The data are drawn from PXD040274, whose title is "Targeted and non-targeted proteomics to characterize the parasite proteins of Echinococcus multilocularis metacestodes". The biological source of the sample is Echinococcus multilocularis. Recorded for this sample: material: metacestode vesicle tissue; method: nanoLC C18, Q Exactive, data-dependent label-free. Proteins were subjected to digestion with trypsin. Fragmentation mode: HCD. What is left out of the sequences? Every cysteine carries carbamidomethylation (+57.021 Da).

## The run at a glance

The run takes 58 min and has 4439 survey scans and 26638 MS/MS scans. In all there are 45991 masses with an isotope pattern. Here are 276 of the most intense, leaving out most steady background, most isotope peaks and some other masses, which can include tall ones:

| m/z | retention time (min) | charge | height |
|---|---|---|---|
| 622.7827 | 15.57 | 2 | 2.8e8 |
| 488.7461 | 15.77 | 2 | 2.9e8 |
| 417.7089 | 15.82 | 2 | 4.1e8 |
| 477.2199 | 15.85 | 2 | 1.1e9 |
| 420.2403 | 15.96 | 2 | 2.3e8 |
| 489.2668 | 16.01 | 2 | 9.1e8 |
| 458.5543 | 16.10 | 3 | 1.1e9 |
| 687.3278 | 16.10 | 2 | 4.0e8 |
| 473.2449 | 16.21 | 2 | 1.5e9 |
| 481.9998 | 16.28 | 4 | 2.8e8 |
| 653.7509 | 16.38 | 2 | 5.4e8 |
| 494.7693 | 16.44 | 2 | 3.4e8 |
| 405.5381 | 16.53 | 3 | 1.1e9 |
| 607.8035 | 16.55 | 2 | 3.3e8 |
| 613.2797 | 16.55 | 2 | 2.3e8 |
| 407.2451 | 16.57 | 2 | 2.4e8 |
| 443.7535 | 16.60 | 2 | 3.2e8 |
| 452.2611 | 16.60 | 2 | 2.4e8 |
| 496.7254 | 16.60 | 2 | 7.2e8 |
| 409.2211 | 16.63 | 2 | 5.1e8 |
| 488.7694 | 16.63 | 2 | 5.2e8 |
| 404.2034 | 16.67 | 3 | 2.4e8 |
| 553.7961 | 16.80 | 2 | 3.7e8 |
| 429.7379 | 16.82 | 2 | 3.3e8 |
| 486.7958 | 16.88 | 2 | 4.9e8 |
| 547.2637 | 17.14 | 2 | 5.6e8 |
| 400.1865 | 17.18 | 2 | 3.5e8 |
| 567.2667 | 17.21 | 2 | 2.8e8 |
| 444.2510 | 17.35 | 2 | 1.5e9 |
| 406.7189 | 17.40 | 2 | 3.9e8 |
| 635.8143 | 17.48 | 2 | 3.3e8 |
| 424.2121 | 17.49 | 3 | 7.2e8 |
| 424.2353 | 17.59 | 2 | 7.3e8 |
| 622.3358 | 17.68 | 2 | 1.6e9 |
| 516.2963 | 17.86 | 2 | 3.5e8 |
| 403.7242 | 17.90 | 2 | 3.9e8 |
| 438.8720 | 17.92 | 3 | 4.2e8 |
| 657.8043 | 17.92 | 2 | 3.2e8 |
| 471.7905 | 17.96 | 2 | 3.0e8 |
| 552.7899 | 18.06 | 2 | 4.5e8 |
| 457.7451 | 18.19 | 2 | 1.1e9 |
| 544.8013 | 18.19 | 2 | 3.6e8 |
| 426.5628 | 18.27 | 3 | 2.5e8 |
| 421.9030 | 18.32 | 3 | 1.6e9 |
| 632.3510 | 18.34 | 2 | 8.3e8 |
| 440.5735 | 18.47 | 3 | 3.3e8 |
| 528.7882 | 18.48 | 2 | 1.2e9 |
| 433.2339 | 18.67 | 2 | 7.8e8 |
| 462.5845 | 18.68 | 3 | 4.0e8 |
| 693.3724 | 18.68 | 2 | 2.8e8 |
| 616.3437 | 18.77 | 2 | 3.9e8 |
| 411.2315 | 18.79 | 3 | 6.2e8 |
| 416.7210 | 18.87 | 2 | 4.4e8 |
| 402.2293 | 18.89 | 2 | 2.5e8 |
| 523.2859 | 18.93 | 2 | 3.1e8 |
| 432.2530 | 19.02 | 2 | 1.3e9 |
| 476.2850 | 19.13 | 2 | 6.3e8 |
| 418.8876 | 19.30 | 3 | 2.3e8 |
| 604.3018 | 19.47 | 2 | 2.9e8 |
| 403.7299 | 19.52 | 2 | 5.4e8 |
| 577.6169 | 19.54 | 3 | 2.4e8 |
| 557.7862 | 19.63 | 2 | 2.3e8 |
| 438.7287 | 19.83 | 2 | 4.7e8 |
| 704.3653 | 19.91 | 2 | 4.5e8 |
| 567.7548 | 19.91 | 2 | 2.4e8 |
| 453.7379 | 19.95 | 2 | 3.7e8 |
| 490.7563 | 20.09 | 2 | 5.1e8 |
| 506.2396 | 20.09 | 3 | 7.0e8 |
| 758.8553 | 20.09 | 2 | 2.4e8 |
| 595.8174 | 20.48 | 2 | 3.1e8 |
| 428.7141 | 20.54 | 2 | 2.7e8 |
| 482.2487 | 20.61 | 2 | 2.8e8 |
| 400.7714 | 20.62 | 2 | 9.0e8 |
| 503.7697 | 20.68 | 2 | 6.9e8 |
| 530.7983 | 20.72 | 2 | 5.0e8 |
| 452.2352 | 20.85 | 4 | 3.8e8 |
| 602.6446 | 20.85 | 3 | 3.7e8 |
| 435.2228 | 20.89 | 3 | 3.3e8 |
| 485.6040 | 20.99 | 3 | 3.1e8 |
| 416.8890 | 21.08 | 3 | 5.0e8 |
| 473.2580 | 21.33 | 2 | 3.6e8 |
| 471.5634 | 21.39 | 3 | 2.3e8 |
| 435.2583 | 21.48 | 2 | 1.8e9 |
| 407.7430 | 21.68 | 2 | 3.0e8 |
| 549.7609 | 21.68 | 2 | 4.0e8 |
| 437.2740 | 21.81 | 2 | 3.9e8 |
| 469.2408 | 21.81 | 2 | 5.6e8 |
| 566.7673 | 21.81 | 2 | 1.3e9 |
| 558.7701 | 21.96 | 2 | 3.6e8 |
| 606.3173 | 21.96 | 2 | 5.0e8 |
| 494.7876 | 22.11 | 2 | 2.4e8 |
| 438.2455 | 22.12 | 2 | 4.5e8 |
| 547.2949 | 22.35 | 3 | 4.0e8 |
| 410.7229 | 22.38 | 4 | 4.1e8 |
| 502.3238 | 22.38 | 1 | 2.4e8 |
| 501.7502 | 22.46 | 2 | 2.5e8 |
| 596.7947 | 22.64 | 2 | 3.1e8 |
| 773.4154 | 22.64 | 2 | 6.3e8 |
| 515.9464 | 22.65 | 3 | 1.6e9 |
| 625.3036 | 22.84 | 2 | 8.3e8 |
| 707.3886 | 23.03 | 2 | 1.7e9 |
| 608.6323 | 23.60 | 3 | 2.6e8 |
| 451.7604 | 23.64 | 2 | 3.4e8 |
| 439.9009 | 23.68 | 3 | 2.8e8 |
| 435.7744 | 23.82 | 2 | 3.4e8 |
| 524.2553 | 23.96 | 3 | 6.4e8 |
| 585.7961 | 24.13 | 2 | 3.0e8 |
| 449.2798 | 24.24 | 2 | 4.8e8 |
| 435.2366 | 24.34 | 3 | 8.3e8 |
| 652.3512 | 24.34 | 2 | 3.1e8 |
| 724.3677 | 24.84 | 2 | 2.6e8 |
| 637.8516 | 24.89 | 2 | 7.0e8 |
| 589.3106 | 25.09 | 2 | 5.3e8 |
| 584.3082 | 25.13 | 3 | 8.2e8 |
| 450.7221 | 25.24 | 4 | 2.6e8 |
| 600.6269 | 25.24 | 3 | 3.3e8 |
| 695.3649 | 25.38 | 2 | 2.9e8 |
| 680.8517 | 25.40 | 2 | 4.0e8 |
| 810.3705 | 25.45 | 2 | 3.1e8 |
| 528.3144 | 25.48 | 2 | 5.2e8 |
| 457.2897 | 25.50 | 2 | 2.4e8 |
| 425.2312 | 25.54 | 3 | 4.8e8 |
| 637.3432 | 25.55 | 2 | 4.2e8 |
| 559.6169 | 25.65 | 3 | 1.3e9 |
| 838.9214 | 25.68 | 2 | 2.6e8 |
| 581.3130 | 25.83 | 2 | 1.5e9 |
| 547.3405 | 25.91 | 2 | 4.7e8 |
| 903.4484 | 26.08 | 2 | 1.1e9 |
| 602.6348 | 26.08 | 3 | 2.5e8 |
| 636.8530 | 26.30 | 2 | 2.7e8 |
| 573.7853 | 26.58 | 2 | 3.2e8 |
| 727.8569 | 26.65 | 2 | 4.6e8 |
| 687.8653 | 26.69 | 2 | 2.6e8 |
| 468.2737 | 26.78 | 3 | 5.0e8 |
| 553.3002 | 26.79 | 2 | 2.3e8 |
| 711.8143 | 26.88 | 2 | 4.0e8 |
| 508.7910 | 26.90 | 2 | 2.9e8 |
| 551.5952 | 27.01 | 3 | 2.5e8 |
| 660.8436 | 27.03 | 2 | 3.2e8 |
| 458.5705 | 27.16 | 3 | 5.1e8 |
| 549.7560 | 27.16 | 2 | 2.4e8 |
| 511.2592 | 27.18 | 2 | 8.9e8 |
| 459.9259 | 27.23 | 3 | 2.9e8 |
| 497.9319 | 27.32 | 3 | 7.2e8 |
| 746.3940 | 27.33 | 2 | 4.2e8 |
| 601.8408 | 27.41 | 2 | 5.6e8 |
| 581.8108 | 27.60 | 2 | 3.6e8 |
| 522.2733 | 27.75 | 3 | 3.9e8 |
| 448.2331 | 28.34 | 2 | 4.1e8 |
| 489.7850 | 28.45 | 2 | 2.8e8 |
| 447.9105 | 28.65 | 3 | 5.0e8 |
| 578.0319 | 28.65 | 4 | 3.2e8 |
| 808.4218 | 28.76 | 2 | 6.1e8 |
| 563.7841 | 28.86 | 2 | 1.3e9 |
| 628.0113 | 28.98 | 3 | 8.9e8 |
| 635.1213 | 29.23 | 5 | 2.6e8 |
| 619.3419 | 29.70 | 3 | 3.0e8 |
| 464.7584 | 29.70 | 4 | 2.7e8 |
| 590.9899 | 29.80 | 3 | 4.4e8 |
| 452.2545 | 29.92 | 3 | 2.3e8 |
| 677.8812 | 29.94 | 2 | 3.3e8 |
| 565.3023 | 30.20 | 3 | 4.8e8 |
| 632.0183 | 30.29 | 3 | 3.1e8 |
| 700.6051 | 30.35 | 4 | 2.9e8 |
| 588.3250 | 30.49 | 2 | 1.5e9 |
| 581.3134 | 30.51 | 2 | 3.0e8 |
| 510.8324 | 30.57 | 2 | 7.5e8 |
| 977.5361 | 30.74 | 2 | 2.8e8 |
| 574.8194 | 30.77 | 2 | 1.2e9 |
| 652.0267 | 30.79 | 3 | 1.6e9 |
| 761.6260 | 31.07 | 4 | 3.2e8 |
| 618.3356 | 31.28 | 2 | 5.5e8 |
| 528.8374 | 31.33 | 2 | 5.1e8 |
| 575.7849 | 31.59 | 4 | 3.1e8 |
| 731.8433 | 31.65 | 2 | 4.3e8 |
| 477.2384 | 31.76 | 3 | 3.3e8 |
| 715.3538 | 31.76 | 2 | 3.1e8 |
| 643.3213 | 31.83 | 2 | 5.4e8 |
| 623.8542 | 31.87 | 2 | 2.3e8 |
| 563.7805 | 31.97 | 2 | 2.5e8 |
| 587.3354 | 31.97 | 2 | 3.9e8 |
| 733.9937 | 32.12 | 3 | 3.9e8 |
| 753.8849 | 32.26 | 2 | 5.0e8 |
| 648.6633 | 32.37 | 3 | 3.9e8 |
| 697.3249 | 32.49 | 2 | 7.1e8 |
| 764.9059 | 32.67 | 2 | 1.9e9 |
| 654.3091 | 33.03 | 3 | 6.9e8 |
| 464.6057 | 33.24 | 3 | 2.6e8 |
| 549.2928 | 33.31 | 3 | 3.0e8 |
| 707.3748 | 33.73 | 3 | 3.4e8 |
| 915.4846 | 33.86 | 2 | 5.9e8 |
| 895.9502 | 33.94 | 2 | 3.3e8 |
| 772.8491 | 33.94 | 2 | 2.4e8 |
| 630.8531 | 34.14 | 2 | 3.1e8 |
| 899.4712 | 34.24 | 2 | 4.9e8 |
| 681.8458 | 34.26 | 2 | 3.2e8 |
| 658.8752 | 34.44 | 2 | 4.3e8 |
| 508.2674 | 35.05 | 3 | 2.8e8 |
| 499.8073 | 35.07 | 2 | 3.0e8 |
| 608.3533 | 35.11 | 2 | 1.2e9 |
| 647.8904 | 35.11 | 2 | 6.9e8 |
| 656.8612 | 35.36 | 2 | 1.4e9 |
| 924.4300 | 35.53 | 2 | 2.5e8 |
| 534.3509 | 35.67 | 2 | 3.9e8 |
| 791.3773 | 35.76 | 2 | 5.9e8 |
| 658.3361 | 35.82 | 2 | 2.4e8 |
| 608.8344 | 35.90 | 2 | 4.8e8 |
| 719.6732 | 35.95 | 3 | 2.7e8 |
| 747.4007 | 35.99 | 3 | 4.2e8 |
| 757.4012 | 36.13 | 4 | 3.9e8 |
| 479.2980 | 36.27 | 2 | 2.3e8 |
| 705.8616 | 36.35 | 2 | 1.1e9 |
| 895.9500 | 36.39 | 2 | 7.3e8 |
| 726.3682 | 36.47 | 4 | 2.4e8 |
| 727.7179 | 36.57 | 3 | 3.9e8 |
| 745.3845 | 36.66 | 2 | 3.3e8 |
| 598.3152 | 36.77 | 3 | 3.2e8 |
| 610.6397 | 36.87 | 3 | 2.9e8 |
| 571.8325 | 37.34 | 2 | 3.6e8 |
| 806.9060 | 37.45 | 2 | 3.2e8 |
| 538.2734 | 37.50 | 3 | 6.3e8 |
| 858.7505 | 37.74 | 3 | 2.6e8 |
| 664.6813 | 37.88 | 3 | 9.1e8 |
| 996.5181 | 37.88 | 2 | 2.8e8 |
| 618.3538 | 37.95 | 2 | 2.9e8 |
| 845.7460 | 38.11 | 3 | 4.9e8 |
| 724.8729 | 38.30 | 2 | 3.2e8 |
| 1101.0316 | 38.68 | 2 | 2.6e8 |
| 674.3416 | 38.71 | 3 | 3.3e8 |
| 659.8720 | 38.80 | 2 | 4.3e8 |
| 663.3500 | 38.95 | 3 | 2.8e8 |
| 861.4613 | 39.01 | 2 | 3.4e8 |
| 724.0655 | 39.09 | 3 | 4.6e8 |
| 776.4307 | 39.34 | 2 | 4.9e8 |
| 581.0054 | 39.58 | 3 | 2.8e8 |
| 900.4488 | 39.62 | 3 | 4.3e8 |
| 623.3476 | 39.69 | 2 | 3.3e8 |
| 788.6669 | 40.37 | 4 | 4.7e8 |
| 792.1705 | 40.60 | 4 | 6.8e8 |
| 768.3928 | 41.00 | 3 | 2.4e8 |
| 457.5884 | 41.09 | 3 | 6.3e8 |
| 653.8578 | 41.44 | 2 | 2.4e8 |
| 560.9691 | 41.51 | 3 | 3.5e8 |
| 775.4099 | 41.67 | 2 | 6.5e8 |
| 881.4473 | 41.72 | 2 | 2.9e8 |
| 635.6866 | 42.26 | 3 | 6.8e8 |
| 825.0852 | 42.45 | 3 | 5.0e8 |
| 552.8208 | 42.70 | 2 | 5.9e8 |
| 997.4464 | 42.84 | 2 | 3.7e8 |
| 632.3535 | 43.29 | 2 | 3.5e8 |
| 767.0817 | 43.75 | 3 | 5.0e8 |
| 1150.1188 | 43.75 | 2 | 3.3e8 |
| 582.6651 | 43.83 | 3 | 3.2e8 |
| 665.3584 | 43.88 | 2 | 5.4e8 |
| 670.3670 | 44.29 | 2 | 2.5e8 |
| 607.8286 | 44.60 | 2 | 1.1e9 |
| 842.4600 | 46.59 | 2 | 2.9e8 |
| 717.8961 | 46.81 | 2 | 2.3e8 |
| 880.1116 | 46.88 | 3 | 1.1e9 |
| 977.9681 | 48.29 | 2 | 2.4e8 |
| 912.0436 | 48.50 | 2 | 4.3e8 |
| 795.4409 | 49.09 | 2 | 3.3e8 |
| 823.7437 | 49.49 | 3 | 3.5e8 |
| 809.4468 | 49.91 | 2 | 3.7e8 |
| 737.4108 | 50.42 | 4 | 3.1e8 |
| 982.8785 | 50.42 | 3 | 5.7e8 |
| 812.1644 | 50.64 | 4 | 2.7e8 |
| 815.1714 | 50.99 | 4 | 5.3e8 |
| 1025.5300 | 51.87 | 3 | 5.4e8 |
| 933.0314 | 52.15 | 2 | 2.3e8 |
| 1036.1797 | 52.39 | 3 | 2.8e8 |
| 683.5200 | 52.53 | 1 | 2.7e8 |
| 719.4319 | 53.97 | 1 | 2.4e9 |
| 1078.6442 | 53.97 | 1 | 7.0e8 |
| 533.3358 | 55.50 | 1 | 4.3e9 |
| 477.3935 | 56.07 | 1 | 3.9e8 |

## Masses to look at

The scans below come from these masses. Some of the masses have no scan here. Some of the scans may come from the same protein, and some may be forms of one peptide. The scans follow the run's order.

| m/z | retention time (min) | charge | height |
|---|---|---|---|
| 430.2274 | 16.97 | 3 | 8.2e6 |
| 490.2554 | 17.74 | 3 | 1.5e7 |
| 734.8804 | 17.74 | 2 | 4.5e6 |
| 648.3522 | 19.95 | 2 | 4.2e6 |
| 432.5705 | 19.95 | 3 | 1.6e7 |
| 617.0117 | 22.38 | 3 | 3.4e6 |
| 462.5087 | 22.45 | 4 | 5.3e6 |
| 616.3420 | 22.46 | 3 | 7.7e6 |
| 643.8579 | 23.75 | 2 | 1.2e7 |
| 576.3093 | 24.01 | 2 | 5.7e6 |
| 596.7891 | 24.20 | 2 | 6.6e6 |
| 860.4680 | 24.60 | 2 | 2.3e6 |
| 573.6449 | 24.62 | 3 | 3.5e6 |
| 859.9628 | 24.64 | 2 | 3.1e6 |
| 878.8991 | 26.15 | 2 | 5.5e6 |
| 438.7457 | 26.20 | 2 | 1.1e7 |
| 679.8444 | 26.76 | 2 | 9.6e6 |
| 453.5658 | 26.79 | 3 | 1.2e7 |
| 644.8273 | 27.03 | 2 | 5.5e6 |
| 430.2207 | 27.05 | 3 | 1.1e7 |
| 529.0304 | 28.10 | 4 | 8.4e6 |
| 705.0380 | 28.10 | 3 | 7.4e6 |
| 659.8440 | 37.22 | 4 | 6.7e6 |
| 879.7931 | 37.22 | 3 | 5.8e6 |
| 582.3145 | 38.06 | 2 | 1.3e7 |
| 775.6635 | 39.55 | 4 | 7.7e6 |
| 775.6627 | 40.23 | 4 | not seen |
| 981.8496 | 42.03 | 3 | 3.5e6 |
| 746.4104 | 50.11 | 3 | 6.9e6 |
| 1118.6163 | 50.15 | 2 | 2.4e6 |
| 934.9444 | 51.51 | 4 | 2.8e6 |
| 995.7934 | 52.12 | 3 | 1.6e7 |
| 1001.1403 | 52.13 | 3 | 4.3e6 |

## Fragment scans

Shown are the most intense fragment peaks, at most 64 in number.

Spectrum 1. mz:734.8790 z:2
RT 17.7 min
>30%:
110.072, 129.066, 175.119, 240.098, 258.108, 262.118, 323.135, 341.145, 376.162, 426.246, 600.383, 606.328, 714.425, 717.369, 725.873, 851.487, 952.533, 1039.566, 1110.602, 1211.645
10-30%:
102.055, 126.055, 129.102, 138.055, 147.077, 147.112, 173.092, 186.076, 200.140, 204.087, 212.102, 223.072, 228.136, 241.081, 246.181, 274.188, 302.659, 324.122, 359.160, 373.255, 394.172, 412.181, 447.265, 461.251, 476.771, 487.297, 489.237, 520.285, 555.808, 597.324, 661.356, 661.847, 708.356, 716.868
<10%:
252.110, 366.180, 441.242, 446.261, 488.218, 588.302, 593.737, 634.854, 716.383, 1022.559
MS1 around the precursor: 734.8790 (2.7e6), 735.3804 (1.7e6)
Peptide call: EQTASTHNLNVVR [very strong, 99%]
Source protein: Microtubule associated protein (EmuJ_000420000, A0A068XX55)
Labelled peaks:
102.055,a1+
110.072,immonium H
173.092,int. TA
175.119,y1+
200.140,int. NL-CO
228.136,int. NL
240.098,b2-H2O+
241.081,b2-NH3+
252.110,int. HN
258.108,b2+
274.188,y2+
341.145,b3-H2O+
359.160,b3+
373.255,y3+
412.181,b4-H2O+
426.246,y7++
441.242,int. NLNV
476.771,y8++
487.297,y4+
520.285,y9++
555.808,y10++
597.324,y11-H2O++
600.383,y5+
606.328,y11++
661.356,y12-H2O++
661.847,y12-NH3++
714.425,y6+
725.873,parent-H2O++
851.487,y7+
952.533,y8+
1039.566,y9+
1110.602,y10+
1211.645,y11+

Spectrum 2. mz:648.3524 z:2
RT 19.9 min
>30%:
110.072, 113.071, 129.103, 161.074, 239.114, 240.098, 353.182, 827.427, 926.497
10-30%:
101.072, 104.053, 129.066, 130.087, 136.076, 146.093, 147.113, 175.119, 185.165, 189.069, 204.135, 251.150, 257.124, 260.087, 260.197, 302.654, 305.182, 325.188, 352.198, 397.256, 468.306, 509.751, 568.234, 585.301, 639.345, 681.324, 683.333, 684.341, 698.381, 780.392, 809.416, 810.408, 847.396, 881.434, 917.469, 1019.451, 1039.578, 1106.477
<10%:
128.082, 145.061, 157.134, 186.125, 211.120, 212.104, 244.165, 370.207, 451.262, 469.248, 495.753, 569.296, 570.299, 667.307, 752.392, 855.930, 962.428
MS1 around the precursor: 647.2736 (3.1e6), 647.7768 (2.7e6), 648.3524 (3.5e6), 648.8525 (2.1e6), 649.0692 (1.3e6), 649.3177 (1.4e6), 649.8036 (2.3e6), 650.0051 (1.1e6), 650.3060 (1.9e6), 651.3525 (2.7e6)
Peptide call: QQLVETEAHLK [very strong, 99%]
Source protein: Microtubule associated protein (EmuJ_000420000, A0A068XX55)
Labelled peaks:
101.072,a1+
110.072,immonium H
129.103,y1-H2O+
130.087,y1-NH3+
147.113,y1+
239.114,b2-H2O+
240.098,b2-NH3+
251.150,int. HL
257.124,b2+
260.197,y2+
352.198,b3-H2O+
353.182,b3-NH3+
370.207,b3+
397.256,y3+
451.262,b4-H2O+
509.751,b9-H2O++
639.345,parent-H2O++
698.381,y6+
809.416,y7-H2O+
827.427,y7+
881.434,b8-H2O+
926.497,y8+
1039.578,y9+

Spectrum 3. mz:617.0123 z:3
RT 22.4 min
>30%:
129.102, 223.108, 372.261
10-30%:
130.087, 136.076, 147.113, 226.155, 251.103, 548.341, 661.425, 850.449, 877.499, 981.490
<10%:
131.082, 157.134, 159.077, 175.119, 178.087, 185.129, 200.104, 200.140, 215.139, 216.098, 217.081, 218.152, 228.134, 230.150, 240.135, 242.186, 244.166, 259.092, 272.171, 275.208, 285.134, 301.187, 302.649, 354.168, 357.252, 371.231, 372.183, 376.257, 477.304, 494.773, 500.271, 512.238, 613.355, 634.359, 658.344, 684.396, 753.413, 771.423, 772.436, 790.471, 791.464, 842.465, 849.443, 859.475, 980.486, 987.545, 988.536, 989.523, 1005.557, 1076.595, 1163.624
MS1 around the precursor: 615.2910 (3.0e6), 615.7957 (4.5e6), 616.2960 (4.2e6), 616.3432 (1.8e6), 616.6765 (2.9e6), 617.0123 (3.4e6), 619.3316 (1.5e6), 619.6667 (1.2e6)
Peptide call: LKEELASAQSELATTKK picked at isotope +2 [very strong, 99%]
Source protein: Microtubule associated protein (EmuJ_000420000, A0A068XX55)
Labelled peaks:
129.102,y1-H2O+
130.087,y1-NH3+
147.113,y1+
230.150,y4-H2O++
242.186,b2+
275.208,y2+
371.231,b3+
376.257,y3+
477.304,y4+
494.773,y9-NH3++
500.271,b4+
548.341,y5+
613.355,b5+
661.425,y6+
684.396,b6+
753.413,b7-H2O+
771.423,b7+
790.471,y7+
842.465,b8+
877.499,y8+
987.545,y9-H2O+
988.536,y9-NH3+
1005.557,y9+
1076.595,y10+
1163.624,y11+

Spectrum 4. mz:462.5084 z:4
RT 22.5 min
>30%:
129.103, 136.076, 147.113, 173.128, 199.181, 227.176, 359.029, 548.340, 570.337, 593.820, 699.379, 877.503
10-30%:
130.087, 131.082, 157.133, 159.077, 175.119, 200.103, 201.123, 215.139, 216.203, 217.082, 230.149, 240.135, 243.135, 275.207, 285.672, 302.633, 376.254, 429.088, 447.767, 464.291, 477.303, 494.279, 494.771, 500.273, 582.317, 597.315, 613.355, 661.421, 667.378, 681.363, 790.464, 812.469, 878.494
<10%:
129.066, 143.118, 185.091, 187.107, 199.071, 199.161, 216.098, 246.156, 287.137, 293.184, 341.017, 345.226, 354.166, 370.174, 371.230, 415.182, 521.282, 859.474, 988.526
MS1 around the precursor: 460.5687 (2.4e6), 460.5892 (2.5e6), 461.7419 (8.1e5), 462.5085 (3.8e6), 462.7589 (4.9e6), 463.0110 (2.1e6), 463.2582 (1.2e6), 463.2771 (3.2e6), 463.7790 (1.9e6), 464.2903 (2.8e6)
Peptide call: LKEELASAQSELATTKK [very strong, 99%]
Source protein: Microtubule associated protein (EmuJ_000420000, A0A068XX55)
Labelled peaks:
129.103,y1-H2O+
130.087,y1-NH3+
147.113,y1+
230.149,y4-H2O++
275.207,y2+
287.137,int. SAQ
371.230,b3+
376.254,y3+
477.303,y4+
494.279,y9-H2O++
494.771,y9-NH3++
500.273,b4+
548.340,y5+
582.317,y11++
613.355,b5+
661.421,y6+
667.378,b6-NH3+
790.464,y7+
859.474,y8-H2O+
877.503,y8+
988.526,y9-NH3+

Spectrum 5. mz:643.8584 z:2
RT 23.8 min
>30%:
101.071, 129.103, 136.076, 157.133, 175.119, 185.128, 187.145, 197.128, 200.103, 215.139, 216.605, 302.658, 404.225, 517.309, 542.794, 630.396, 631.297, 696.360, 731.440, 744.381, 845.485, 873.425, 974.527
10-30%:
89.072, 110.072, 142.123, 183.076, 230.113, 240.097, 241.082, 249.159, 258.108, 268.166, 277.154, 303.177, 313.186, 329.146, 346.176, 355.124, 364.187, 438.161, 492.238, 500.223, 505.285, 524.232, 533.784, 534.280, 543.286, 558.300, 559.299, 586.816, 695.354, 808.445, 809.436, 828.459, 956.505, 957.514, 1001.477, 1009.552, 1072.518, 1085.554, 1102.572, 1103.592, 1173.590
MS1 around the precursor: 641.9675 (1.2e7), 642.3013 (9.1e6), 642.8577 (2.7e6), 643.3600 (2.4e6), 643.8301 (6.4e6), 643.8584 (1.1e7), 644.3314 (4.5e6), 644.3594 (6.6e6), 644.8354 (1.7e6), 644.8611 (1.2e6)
Peptide call: LAQENTLLTQR [very strong, 99%]
Source protein: Microtubule associated protein (EmuJ_000420000, A0A068XX55)
Labelled peaks:
101.071,immonium Q
157.133,a2+
175.119,y1+
185.128,b2+
303.177,y2+
313.186,b3+
329.146,int. AQE
404.225,y3+
517.309,y4+
542.794,y9-H2O++
543.286,y9-NH3++
630.396,y5+
731.440,y6+
828.459,y7-NH3+
845.485,y7+
974.527,y8+
1085.554,y9-NH3+

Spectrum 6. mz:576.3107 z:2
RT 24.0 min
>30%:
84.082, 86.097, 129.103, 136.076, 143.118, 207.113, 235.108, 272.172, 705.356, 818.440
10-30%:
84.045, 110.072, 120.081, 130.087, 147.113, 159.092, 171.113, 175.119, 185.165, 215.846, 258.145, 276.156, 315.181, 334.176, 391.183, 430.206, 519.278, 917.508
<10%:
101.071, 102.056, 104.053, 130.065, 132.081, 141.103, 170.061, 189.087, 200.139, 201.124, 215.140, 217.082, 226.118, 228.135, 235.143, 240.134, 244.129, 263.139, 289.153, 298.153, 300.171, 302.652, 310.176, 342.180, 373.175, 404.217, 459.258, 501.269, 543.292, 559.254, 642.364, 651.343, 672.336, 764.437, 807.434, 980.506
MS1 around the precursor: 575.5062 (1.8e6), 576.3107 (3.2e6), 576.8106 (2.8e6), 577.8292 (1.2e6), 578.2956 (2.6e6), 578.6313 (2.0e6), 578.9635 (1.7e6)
Peptide call: AYVLWKDEK [very strong, 99%]
Source protein: Lancl1 protein (A0A068Y2D6)
Labelled peaks:
84.045,immonium E-H2O
84.082,immonium K-NH3
86.097,immonium L/I
102.056,immonium E
129.103,y1-H2O+
130.087,y1-NH3+
136.076,immonium Y
147.113,y1+
159.092,immonium W
207.113,a2+
235.108,b2+
235.143,int. YV-CO
244.129,int. KD
258.145,y2-H2O+
263.139,int. YV
276.156,y2+
300.171,int. LW
315.181,int. WK
334.176,b3+
373.175,y3-H2O+
391.183,y3+
430.206,int. WKD
459.258,y7++
501.269,y4-H2O+
519.278,y4+
543.292,int. LWKD
559.254,int. WKDE
705.356,y5+
818.440,y6+
917.508,y7+

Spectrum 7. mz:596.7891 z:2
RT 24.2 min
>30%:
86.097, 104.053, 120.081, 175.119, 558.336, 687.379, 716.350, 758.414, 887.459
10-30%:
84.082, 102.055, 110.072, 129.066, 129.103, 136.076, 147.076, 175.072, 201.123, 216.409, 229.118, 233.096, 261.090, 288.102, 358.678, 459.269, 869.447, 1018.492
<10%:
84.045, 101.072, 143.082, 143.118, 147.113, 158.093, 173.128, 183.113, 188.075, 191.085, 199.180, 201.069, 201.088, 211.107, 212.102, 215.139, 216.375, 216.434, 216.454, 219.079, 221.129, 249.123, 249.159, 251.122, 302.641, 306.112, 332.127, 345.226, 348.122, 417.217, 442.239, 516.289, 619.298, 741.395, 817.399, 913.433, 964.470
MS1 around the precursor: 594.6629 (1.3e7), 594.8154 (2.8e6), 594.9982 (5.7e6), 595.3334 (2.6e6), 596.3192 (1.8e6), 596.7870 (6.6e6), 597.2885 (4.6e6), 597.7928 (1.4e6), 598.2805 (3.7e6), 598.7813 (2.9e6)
Peptide call: SSMEAEVNGLR [strong, 90%]
Source protein: Microtubule associated protein (EmuJ_000420000, A0A068XX55)
Labelled peaks:
84.045,immonium E-H2O
86.097,immonium L/I
102.055,immonium E
104.053,immonium M
147.076,a2+
158.093,y1-NH3+
175.072,b2+
175.119,y1+
191.085,int. SM-CO
201.069,int. SM-H2O
201.088,int. EA
201.123,int. EV-CO
211.107,int. EV-H2O
219.079,int. SM
229.118,int. EV
233.096,int. ME-CO
261.090,int. ME
288.102,b3-H2O+
306.112,b3+
332.127,int. MEA
345.226,y3+
348.122,int. SME
442.239,y4-NH3+
459.269,y4+
558.336,y5+
687.379,y6+
741.395,y7-NH3+
758.414,y7+
869.447,y8-H2O+
887.459,y8+
1018.492,y9+

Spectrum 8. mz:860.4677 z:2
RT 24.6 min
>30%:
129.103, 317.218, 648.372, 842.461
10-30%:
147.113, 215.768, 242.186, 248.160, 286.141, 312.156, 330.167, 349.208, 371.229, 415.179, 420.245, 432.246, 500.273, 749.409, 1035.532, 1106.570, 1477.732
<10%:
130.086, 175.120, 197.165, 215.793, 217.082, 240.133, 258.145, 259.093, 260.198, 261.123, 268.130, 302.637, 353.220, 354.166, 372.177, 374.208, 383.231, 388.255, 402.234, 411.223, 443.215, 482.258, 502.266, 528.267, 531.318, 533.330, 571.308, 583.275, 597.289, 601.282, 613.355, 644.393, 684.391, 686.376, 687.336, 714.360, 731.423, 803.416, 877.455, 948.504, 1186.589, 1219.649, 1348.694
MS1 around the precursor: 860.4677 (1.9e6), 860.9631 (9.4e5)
Peptide call: LKEELASAQSELATTK picked at isotope +1 [very strong, 99%]
Source protein: Microtubule associated protein (EmuJ_000420000, A0A068XX55)
Labelled peaks:
129.103,y1-H2O+
130.086,y1-NH3+
147.113,y1+
217.082,int. SE
240.133,int. KE-H2O
242.186,b2+
248.160,y2+
258.145,int. KE
259.093,int. EE
312.156,int. SEL-H2O
330.167,int. SEL
349.208,y3+
353.220,b3-H2O+
354.166,int. EEL-H2O
371.229,b3+
372.177,int. EEL
402.234,y4-H2O+
420.245,y4+
443.215,int. EELA
482.258,b4-H2O+
500.273,b4+
533.330,y5+
613.355,b5+
684.391,b6+
749.409,y7+
803.416,y15++
842.461,b8+
877.455,y8+
948.504,y9+
1035.532,y10+
1106.570,y11+
1186.589,b11+
1219.649,y12+
1348.694,y13+
1477.732,y14+

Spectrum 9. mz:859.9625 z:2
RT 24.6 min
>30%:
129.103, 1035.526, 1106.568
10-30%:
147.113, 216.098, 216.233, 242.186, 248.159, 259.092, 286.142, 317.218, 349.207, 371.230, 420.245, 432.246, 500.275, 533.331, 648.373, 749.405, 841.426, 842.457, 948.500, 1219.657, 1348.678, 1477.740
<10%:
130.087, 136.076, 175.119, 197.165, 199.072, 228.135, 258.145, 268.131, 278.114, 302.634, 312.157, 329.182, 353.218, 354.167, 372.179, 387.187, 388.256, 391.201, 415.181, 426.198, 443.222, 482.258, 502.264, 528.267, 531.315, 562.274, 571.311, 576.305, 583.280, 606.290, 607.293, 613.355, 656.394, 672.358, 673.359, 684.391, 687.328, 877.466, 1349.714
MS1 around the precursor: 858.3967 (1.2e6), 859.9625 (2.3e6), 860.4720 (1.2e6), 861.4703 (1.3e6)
Compared with scan 4, the neutral mass is about 128.09 Da lighter. Recurring here: scan 4's b3+, b4+, b5+ and y1+. Moved by the same mass: scan 4's y3+ to 248.159 (y2+ here), y4+ to 349.207 (y3+ here), y5+ to 420.245 (y4+ here), y6+ to 533.331 (y5+ here), y8+ to 749.405 (y7+ here).
Peptide call: LKEELASAQSELATTK [very strong, 99%]
Source protein: Microtubule associated protein (EmuJ_000420000, A0A068XX55)
Labelled peaks:
129.103,y1-H2O+
130.087,y1-NH3+
147.113,y1+
216.098,int. QS
242.186,b2+
248.159,y2+
258.145,int. KE
259.092,int. EE
349.207,y3+
353.218,b3-H2O+
354.167,int. EEL-H2O
371.230,b3+
372.179,int. EEL
387.187,int. KEE
420.245,y4+
482.258,b4-H2O+
500.275,b4+
533.331,y5+
613.355,b5+
656.394,a6+
684.391,b6+
749.405,y7+
842.457,b8+
877.466,y8+
948.500,y9+
1035.526,y10+
1106.568,y11+
1219.657,y12+
1348.678,y13+
1477.740,y14+

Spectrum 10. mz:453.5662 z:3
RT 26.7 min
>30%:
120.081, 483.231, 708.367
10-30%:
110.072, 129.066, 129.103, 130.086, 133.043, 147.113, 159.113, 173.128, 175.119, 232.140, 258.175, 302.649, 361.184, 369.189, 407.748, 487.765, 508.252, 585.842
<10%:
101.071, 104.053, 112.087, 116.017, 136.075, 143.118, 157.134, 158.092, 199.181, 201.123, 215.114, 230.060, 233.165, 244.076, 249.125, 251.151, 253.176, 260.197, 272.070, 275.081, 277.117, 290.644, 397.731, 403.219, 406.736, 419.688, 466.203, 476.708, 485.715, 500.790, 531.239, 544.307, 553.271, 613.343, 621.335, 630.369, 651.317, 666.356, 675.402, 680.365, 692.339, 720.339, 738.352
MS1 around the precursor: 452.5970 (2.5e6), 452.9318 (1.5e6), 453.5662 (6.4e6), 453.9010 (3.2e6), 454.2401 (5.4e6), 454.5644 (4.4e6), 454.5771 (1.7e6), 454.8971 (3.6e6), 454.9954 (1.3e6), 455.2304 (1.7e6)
Peptide call: RPDNPASLFEGR [very strong, 99%]
Source protein: Lancl1 protein (A0A068Y2D6)
Labelled peaks:
112.087,immonium R-NH3
120.081,immonium F
158.092,y1-NH3+
173.128,int. SL-CO
175.119,y1+
201.123,int. SL
215.114,y2-NH3+
232.140,y2+
249.125,int. FE-CO
277.117,int. FE
290.644,b5++
361.184,y3+
369.189,b3+
466.203,b4-NH3+
483.231,b4+
508.252,y4+
553.271,y10++
621.335,y5+
651.317,b6+
708.367,y6+
720.339,b7-H2O+
738.352,b7+

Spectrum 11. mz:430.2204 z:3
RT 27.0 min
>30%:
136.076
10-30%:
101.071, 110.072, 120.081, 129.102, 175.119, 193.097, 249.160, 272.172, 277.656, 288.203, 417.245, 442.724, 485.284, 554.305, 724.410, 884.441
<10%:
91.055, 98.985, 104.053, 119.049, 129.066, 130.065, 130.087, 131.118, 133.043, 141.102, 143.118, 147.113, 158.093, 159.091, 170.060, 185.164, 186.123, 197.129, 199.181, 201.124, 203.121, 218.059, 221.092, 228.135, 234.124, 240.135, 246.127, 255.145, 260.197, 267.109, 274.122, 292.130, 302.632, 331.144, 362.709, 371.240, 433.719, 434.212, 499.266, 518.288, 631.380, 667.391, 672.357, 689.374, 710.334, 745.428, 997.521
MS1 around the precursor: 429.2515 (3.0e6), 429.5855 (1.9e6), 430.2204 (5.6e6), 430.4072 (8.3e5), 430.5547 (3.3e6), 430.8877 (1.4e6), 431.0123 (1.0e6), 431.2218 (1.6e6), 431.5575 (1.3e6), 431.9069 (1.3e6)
Peptide call: AGYLCGLHELR [very strong, 99%]
Source protein: Lancl1 protein (A0A068Y2D6)
Labelled peaks:
101.071,a2+
110.072,immonium H
129.066,b2+
133.043,immonium C(cam)
136.076,immonium Y
158.093,y1-NH3+
175.119,y1+
193.097,int. GY-CO
218.059,int. CG
221.092,int. GY
267.109,int. HE
274.122,b3-H2O+
277.656,y4++
288.203,y2+
292.130,b3+
331.144,int. LCG
362.709,y6++
417.245,y3+
433.719,y7-H2O++
434.212,y7-NH3++
442.724,y7++
499.266,y8++
554.305,y4+
667.391,y5+
724.410,y6+
884.441,y7+
997.521,y8+

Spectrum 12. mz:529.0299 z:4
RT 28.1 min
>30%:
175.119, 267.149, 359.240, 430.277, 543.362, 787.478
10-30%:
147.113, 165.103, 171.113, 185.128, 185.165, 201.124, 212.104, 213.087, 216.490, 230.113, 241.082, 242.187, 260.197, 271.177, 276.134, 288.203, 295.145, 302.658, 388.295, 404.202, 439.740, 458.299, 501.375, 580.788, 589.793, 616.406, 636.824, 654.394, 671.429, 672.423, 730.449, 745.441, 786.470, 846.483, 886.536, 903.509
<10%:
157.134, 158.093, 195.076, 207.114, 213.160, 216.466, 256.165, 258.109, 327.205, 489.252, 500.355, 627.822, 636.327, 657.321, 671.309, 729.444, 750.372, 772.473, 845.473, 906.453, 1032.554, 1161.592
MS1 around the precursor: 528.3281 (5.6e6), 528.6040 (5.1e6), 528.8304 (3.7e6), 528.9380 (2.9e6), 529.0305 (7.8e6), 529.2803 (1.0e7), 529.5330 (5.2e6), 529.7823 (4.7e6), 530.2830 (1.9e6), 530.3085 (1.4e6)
Peptide call: KGPGLCHGVAGSGYTQLAALR [very strong, 99%]
Source protein: Lancl1 protein (A0A068Y2D6)
Labelled peaks:
158.093,y1-NH3+
175.119,y1+
212.104,int. GPG
256.165,int. LAA
271.177,y2-NH3+
288.203,y2+
359.240,y3+
404.202,b8++
430.277,y4+
489.252,b10++
543.362,y5+
580.788,b13-H2O++
589.793,b13++
654.394,y6-NH3+
671.429,y6+
750.372,b7+
772.473,y7+
906.453,b9+
Another precursor seems to contribute: FFQEEGTEDLKLK, charge 3, m/z 528.60; its peaks: y1+ 147.113, y2+ 260.197, b2+ 295.145, y3+ 388.295, y4+ 501.375, y5+ 616.406, y6+ 745.441, y8+ 903.509, y9+ 1032.554, y10+ 1161.592

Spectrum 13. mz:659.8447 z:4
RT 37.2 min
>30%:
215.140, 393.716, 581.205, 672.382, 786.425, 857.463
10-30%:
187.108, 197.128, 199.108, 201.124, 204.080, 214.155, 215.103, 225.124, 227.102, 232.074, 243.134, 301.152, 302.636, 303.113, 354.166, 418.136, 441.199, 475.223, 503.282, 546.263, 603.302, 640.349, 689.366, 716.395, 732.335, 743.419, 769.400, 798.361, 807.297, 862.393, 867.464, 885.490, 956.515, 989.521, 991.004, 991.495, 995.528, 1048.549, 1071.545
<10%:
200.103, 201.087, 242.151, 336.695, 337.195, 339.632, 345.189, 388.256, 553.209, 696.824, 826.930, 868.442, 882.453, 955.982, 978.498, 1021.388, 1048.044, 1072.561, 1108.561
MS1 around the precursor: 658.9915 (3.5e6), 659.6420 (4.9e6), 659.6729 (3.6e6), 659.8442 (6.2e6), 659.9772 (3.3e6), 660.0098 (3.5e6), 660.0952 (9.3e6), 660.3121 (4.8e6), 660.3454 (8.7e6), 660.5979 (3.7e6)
Peptide call: TAQLELAEQTKDEALQNLHDLQK [strong, 90%]
Source protein: Microtubule associated protein (EmuJ_000420000, A0A068XX55)
Labelled peaks:
301.152,b3+
388.256,y3+
503.282,y4+
640.349,y5+
826.930,y14++
867.464,y7+
882.453,y15-NH3++
978.498,y8-NH3+
991.004,y17++
995.528,y8+

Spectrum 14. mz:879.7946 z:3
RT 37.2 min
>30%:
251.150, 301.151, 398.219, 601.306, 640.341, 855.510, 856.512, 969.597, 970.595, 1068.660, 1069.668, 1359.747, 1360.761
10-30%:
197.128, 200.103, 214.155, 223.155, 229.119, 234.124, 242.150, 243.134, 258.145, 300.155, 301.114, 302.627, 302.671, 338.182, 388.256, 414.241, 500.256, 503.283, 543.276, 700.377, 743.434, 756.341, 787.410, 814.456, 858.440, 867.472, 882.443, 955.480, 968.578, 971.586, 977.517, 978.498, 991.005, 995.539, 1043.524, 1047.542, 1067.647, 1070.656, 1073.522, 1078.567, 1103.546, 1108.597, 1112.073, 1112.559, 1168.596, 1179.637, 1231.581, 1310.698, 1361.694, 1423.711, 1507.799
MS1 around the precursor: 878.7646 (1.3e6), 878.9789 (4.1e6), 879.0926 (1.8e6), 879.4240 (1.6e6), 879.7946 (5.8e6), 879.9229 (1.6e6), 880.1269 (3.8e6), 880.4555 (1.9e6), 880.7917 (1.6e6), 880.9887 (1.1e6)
Peptide call: TAQLELAEQTKDEALQNLHDLQK picked at isotope +1 [very strong, 99%]
Source protein: Microtubule associated protein (EmuJ_000420000, A0A068XX55)
Labelled peaks:
258.145,y2-NH3+
301.151,b3+
388.256,y3+
414.241,b4+
503.283,y4+
543.276,b5+
640.341,y5+
867.472,y7+
882.443,y15-NH3++
955.480,y16++
977.517,y8-H2O+
978.498,y8-NH3+
991.005,y17++
995.539,y8+
1047.542,y18++
1103.546,y19-NH3++
1108.597,y9+
1112.073,y19++
1168.596,y20++
1179.637,y10+
1423.711,y12+

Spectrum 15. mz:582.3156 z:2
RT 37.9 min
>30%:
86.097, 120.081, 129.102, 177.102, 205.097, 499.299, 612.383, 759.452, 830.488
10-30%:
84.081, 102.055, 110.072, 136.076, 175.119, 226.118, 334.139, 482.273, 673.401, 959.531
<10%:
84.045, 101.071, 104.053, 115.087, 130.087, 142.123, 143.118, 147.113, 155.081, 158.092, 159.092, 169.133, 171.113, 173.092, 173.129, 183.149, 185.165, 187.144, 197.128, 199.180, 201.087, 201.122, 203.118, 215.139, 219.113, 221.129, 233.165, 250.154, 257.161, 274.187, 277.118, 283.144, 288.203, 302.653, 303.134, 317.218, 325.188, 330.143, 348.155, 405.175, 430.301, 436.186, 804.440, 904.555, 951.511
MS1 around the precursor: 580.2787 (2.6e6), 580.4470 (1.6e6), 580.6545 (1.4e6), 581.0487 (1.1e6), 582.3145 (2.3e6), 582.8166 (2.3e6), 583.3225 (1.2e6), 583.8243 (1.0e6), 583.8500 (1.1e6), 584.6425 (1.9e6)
Peptide call: GFEAFLPQVR [very strong, 99%]
Source protein: Lancl1 protein (A0A068Y2D6)
Labelled peaks:
84.045,immonium E-H2O
86.097,immonium L/I
101.071,immonium Q
102.055,immonium E
120.081,immonium F
158.092,y1-NH3+
173.092,int. EA-CO
175.119,y1+
177.102,a2+
201.087,int. EA
205.097,b2+
219.113,int. AF
226.118,int. PQ
257.161,y2-NH3+
274.187,y2+
277.118,int. FE
325.188,int. PQV
330.143,int. FEA-H2O
334.139,b3+
348.155,int. FEA
405.175,b4+
482.273,y4-NH3+
499.299,y4+
612.383,y5+
759.452,y6+
830.488,y7+
959.531,y8+

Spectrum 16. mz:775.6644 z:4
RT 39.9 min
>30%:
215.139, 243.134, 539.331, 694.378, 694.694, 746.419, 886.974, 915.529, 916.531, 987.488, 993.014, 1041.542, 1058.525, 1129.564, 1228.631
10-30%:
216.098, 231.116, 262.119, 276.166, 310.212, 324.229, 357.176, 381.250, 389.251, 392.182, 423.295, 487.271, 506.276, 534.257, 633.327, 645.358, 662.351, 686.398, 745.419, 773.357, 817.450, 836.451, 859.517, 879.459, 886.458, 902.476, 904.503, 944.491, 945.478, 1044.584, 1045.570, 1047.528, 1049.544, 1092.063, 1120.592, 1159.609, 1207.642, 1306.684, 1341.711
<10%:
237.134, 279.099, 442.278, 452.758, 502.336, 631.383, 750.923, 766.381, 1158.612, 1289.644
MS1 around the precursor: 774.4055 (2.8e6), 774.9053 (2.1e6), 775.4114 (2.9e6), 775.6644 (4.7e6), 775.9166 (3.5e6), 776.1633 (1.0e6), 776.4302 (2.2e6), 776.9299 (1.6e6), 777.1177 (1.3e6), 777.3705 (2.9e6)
Peptide call: AAVDYLIAVTPPDTGNLPVATDELPPHRR picked at isotope +1 [very strong, 99%]
Source protein: Lancl1 protein (A0A068Y2D6)
Labelled peaks:
310.212,int. LPV
357.176,b4+
381.250,int. LPVA
392.182,int. DYL
452.758,y7++
633.327,b6+
645.358,y5-NH3+
662.351,y18+++
694.378,y12++
694.694,y19+++
746.419,b7+
750.923,y13++
817.450,b8+
836.451,y15++
886.974,y16++
904.503,y7+
916.531,b9+
944.491,y17++
993.014,y18++
1041.542,y19++
1092.063,y20++
1120.592,y9+

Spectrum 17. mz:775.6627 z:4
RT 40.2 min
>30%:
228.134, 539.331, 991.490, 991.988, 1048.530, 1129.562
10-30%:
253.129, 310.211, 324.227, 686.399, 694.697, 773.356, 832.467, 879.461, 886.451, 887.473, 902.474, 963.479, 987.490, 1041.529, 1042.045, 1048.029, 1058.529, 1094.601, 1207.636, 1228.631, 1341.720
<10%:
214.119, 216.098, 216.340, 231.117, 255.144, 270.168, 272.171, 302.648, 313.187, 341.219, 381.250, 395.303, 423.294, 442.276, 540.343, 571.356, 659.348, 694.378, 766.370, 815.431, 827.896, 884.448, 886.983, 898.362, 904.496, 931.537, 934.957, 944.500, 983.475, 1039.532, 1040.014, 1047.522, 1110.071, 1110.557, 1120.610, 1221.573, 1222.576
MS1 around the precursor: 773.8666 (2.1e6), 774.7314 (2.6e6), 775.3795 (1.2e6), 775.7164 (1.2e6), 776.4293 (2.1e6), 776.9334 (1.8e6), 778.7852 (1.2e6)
Peptide call: AAVDYLIAVTPPDTGNLPVATDELPPHRR picked at isotope +1 [very weak, 25%]
Source protein: Lancl1 protein (A0A068Y2D6), if the peptide is right
Labelled peaks:
694.378,y12++
694.697,y19+++
886.983,y16++
887.473,y7-NH3+
904.496,y7+
944.500,y17++
1041.529,y19++

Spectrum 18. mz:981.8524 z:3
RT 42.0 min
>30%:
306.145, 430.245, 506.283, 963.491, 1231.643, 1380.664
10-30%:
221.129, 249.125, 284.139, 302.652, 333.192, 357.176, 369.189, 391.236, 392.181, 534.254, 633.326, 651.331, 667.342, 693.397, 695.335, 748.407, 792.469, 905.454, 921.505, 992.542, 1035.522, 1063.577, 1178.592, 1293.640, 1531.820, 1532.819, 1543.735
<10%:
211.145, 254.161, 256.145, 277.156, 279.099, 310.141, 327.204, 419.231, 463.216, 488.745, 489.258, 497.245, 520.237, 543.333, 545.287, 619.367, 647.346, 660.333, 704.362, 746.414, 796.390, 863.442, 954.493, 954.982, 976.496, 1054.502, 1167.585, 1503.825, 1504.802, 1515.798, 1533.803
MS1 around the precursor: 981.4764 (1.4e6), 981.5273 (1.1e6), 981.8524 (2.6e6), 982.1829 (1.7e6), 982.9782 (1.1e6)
Peptide call: AAVDYLIAVTPPDTGNLPVATDELPPHR picked at isotope +1 [strong, 90%]
Source protein: Lancl1 protein (A0A068Y2D6)
Labelled peaks:
310.141,int. PPD
357.176,b4+
392.181,int. DYL
489.258,y4-NH3+
506.283,y4+
520.237,b5+
619.367,y5+
633.326,b6+
746.414,b7+
748.407,y6+
863.442,y7+
954.493,y18-H2O++
954.982,y18-NH3++
963.491,y18++
1035.522,y9+
1231.643,y11+
1515.798,y14+

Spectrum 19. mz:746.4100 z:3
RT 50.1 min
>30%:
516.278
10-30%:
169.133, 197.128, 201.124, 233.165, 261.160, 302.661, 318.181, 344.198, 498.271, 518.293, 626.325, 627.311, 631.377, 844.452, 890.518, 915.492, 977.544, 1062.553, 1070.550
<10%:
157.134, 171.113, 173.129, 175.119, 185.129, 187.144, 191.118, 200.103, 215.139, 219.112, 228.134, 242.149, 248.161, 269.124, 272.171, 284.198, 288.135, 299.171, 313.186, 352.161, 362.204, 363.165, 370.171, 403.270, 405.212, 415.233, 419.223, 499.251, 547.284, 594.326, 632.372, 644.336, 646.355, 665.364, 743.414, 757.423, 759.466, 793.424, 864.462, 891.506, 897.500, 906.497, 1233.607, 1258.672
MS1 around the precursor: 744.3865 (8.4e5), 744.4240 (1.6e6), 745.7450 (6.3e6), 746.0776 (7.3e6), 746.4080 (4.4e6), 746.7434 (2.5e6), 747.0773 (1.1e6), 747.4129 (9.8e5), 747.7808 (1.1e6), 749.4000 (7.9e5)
Peptide call: FLGLYAQLAPVFASLQPGNTK picked at isotope +2 [very strong, 99%]
Source protein: Lancl1 protein (A0A068Y2D6)
Labelled peaks:
157.134,int. LA-CO
169.133,int. PV-CO
171.113,int. LG
173.129,int. SL-CO
185.129,int. LA
191.118,int. FA-CO
197.128,int. PV
200.103,int. AQ
201.124,int. SL
219.112,int. FA
233.165,a2+
242.149,int. QL
248.161,y2+
261.160,b2+
269.124,int. PGN
284.198,int. LGL
313.186,int. AQL
318.181,b3+
344.198,y3-H2O+
362.204,y3+
363.165,int. YAQ
370.171,int. PGNT
405.212,int. GLYA
415.233,int. APVF
419.223,y4+
498.271,y5-H2O+
499.251,y5-NH3+
516.278,y5+
594.326,b5+
626.325,y6-H2O+
627.311,y6-NH3+
644.336,y6+
665.364,b6+
757.423,y7+
793.424,b7+
844.452,y8+
906.497,b8+
915.492,y9+
977.544,b9+
1062.553,y10+
1258.672,y12+

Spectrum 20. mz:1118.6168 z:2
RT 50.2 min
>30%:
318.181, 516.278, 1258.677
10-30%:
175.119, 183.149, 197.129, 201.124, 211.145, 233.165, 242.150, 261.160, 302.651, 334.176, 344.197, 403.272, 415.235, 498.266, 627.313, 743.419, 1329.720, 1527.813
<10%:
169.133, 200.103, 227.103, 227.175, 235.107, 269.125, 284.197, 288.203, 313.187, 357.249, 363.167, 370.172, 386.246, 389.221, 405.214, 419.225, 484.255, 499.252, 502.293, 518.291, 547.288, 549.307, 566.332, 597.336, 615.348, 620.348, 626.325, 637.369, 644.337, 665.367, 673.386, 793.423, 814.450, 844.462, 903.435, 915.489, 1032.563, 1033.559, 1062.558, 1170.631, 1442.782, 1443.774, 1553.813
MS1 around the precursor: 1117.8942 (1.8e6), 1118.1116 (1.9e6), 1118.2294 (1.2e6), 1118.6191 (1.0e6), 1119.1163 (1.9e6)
Peptide call: FLGLYAQLAPVFASLQPGNTK picked at isotope +1 [very strong, 99%]
Source protein: Lancl1 protein (A0A068Y2D6)
Labelled peaks:
169.133,int. PV-CO
197.129,int. PV
200.103,int. AQ
201.124,int. SL
233.165,a2+
235.107,int. YA
242.150,int. QL
261.160,b2+
269.125,int. PGN
284.197,int. LGL
313.187,int. AQL
318.181,b3+
334.176,int. GLY
344.197,y3-H2O+
363.167,int. YAQ
370.172,int. PGNT
405.214,int. GLYA
415.235,int. APVF
419.225,y4+
498.266,y5-H2O+
499.252,y5-NH3+
516.278,y5+
615.348,int. PVFASL
626.325,y6-H2O+
627.313,y6-NH3+
637.369,a6+
644.337,y6+
665.367,b6+
793.423,b7+
915.489,y9+
1062.558,y10+
1258.677,y12+
1329.720,y13+

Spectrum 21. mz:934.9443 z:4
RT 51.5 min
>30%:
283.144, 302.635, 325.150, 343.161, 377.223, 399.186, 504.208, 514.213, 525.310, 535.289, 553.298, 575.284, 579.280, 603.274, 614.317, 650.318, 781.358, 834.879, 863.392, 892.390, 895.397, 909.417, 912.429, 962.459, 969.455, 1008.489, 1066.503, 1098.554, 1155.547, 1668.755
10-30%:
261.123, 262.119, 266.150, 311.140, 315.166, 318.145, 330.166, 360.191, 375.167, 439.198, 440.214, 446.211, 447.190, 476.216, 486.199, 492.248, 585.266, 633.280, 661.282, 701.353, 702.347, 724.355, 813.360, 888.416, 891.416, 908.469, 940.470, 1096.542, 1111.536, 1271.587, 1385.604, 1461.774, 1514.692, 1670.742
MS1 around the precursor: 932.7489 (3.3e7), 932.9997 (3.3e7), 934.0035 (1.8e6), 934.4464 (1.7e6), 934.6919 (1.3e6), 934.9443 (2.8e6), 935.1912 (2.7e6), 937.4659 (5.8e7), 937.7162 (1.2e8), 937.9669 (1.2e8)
Peptide call: YFQNPYVGPYGEVPSGTPLPSVDDFVQMASDMVK picked at isotope +2 [very strong, 99%]
Source protein: Lancl1 protein (A0A068Y2D6)
Labelled peaks:
261.123,int. PY
283.144,a2+
311.140,b2+
318.145,int. GPY
343.161,int. PSGT
360.191,y3-NH3+
375.167,int. NPY
377.223,y3+
399.186,int. PSVD
439.198,b3+
440.214,int. PSGTP
446.211,y8-H2O++
447.190,int. PYGE
492.248,y4+
514.213,int. PSVDD
553.298,int. PSGTPL
579.280,y5+
633.280,y6-NH3+
650.318,y6+
661.282,int. PSVDDF
781.358,y7+
813.360,b6+
834.879,y15++
891.416,y16++
892.390,y8-NH3+
895.397,b7-NH3+
909.417,y8+
912.429,b7+
969.455,b8+
1008.489,y9+
1066.503,b9+
1155.547,y10+
1385.604,y12+
1514.692,b13+
1668.755,y15+

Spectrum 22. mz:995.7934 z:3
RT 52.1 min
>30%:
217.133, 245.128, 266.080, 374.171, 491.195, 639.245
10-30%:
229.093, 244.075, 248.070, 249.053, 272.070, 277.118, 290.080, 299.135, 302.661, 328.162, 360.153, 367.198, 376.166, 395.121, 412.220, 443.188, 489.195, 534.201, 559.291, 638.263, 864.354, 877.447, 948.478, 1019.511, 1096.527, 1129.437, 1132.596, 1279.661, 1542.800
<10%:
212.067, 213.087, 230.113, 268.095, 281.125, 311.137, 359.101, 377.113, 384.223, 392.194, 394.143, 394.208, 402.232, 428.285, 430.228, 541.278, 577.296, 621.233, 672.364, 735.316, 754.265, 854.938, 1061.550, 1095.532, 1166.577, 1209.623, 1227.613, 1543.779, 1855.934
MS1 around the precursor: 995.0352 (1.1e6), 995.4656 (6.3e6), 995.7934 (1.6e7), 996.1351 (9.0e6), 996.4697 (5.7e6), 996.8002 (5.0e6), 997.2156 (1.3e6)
Peptide call: AGTSLFLADLTHPELAAFPFMDPFECS picked at isotope +1 [strong, 90%]
Source protein: Lancl1 protein (A0A068Y2D6)
Labelled peaks:
230.113,b3+
248.070,y2-H2O+
266.080,y2+
299.135,b4-H2O+
360.153,int. DPF
374.171,int. PFE
376.166,int. PFM
377.113,y3-H2O+
392.194,int. FPF
394.143,int. FMD
395.121,y3+
402.232,a5+
412.220,b5-H2O+
430.228,b5+
489.195,int. DPFE
491.195,int. PFMD
534.201,int. PFEC
559.291,b6-H2O+
577.296,b6+
621.233,y5-H2O+
639.245,y5+
672.364,b7-H2O+
735.316,int. PFMDPF
754.265,y6+
854.938,b17++
1129.437,y9+
1209.623,b12-H2O+
1227.613,b12+
1855.934,b18+

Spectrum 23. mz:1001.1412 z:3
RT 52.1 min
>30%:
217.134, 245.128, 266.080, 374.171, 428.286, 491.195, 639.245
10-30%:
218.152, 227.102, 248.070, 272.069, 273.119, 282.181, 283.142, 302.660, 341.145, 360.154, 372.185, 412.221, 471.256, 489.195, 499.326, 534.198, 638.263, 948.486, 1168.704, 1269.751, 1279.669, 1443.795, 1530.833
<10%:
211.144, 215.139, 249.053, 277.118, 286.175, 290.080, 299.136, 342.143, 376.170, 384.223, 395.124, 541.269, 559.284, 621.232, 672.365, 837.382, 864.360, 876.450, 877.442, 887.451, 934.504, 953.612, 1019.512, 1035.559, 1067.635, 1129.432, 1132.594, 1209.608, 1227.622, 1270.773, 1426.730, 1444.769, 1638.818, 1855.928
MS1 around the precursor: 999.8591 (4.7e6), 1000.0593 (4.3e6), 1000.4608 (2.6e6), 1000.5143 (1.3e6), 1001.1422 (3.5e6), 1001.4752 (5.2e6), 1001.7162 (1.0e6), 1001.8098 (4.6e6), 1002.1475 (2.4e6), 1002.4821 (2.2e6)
Peptide call: AGTSLFLADLTHPELAAFPFM[Oxidation]DPFECS picked at isotope +1 [weak, 60%]
Source protein: Lancl1 protein (A0A068Y2D6), if the peptide is right
Labelled peaks:
248.070,y2-H2O+
266.080,y2+
299.136,b4-H2O+
395.124,y3+
412.221,b5-H2O+
559.284,b6-H2O+
621.232,y5-H2O+
639.245,y5+
672.365,b7-H2O+
876.450,b9+
1209.608,b12-H2O+
1227.622,b12+
1855.928,b18+

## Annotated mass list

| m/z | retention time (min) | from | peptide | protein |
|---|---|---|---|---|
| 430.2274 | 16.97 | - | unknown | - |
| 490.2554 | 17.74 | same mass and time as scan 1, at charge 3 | EQTASTHNLNVVR | Microtubule associated protein (A0A068XX55) |
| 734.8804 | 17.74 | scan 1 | EQTASTHNLNVVR | Microtubule associated protein (A0A068XX55) |
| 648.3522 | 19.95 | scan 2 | QQLVETEAHLK | Microtubule associated protein (A0A068XX55) |
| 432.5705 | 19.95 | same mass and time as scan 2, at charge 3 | QQLVETEAHLK | Microtubule associated protein (A0A068XX55) |
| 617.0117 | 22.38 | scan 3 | LKEELASAQSELATTKK picked at isotope +2 | Microtubule associated protein (A0A068XX55) |
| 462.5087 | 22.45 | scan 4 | LKEELASAQSELATTKK | Microtubule associated protein (A0A068XX55) |
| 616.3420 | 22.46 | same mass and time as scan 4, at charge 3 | LKEELASAQSELATTKK | Microtubule associated protein (A0A068XX55) |
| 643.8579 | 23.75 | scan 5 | LAQENTLLTQR | Microtubule associated protein (A0A068XX55) |
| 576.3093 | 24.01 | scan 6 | AYVLWKDEK | Lancl1 protein (A0A068Y2D6) |
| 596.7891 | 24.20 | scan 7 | SSMEAEVNGLR | Microtubule associated protein (A0A068XX55) |
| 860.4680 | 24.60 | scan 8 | LKEELASAQSELATTK picked at isotope +1 | Microtubule associated protein (A0A068XX55) |
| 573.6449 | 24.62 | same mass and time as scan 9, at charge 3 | LKEELASAQSELATTK | Microtubule associated protein (A0A068XX55) |
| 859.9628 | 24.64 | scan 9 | LKEELASAQSELATTK | Microtubule associated protein (A0A068XX55) |
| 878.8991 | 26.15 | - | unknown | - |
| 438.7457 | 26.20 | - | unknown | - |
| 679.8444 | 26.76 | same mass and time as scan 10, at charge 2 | RPDNPASLFEGR | Lancl1 protein (A0A068Y2D6) |
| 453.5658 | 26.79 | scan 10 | RPDNPASLFEGR | Lancl1 protein (A0A068Y2D6) |
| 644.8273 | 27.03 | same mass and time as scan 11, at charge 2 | AGYLCGLHELR | Lancl1 protein (A0A068Y2D6) |
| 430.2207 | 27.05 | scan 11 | AGYLCGLHELR | Lancl1 protein (A0A068Y2D6) |
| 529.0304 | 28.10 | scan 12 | KGPGLCHGVAGSGYTQLAALR | Lancl1 protein (A0A068Y2D6) |
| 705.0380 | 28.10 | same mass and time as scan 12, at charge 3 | KGPGLCHGVAGSGYTQLAALR | Lancl1 protein (A0A068Y2D6) |
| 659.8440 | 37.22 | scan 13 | TAQLELAEQTKDEALQNLHDLQK | Microtubule associated protein (A0A068XX55) |
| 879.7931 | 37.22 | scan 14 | TAQLELAEQTKDEALQNLHDLQK picked at isotope +1 | Microtubule associated protein (A0A068XX55) |
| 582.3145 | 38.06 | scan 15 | GFEAFLPQVR | Lancl1 protein (A0A068Y2D6) |
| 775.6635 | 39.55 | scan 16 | AAVDYLIAVTPPDTGNLPVATDELPPHRR picked at isotope +1 | Lancl1 protein (A0A068Y2D6) |
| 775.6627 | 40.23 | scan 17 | AAVDYLIAVTPPDTGNLPVATDELPPHRR picked at isotope +1 (only a guess) | Lancl1 protein (A0A068Y2D6), if the peptide is right |
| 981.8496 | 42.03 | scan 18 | AAVDYLIAVTPPDTGNLPVATDELPPHR picked at isotope +1 | Lancl1 protein (A0A068Y2D6) |
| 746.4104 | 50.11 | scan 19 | FLGLYAQLAPVFASLQPGNTK picked at isotope +2 | Lancl1 protein (A0A068Y2D6) |
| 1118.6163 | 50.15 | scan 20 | FLGLYAQLAPVFASLQPGNTK picked at isotope +1 | Lancl1 protein (A0A068Y2D6) |
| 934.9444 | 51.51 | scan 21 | YFQNPYVGPYGEVPSGTPLPSVDDFVQMASDMVK picked at isotope +2 | Lancl1 protein (A0A068Y2D6) |
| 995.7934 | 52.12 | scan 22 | AGTSLFLADLTHPELAAFPFMDPFECS picked at isotope +1 | Lancl1 protein (A0A068Y2D6) |
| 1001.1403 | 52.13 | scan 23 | AGTSLFLADLTHPELAAFPFM[Oxidation]DPFECS picked at isotope +1 (uncertain) | Lancl1 protein (A0A068Y2D6), if the peptide is right |

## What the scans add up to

- Scans 1, 2, 3, 4, 5, 7, 8, 9, 13 and 14: 7 peptides of Microtubule associated protein (EmuJ_000420000, A0A068XX55). These scans cover residues 342-352, 415-437, 473-507 and 516-532 of its 741 residues.
- Scans 6, 10, 11, 12, 15, 16, 18, 19, 20, 21 and 22: 10 peptides of Lancl1 protein (A0A068Y2D6). These scans cover residues 3-36, 75-84, 135-155, 170-180, 259-287, 310-318, 338-358 and 387-425 of its 425 residues. Scans 17 and 23 may belong here too.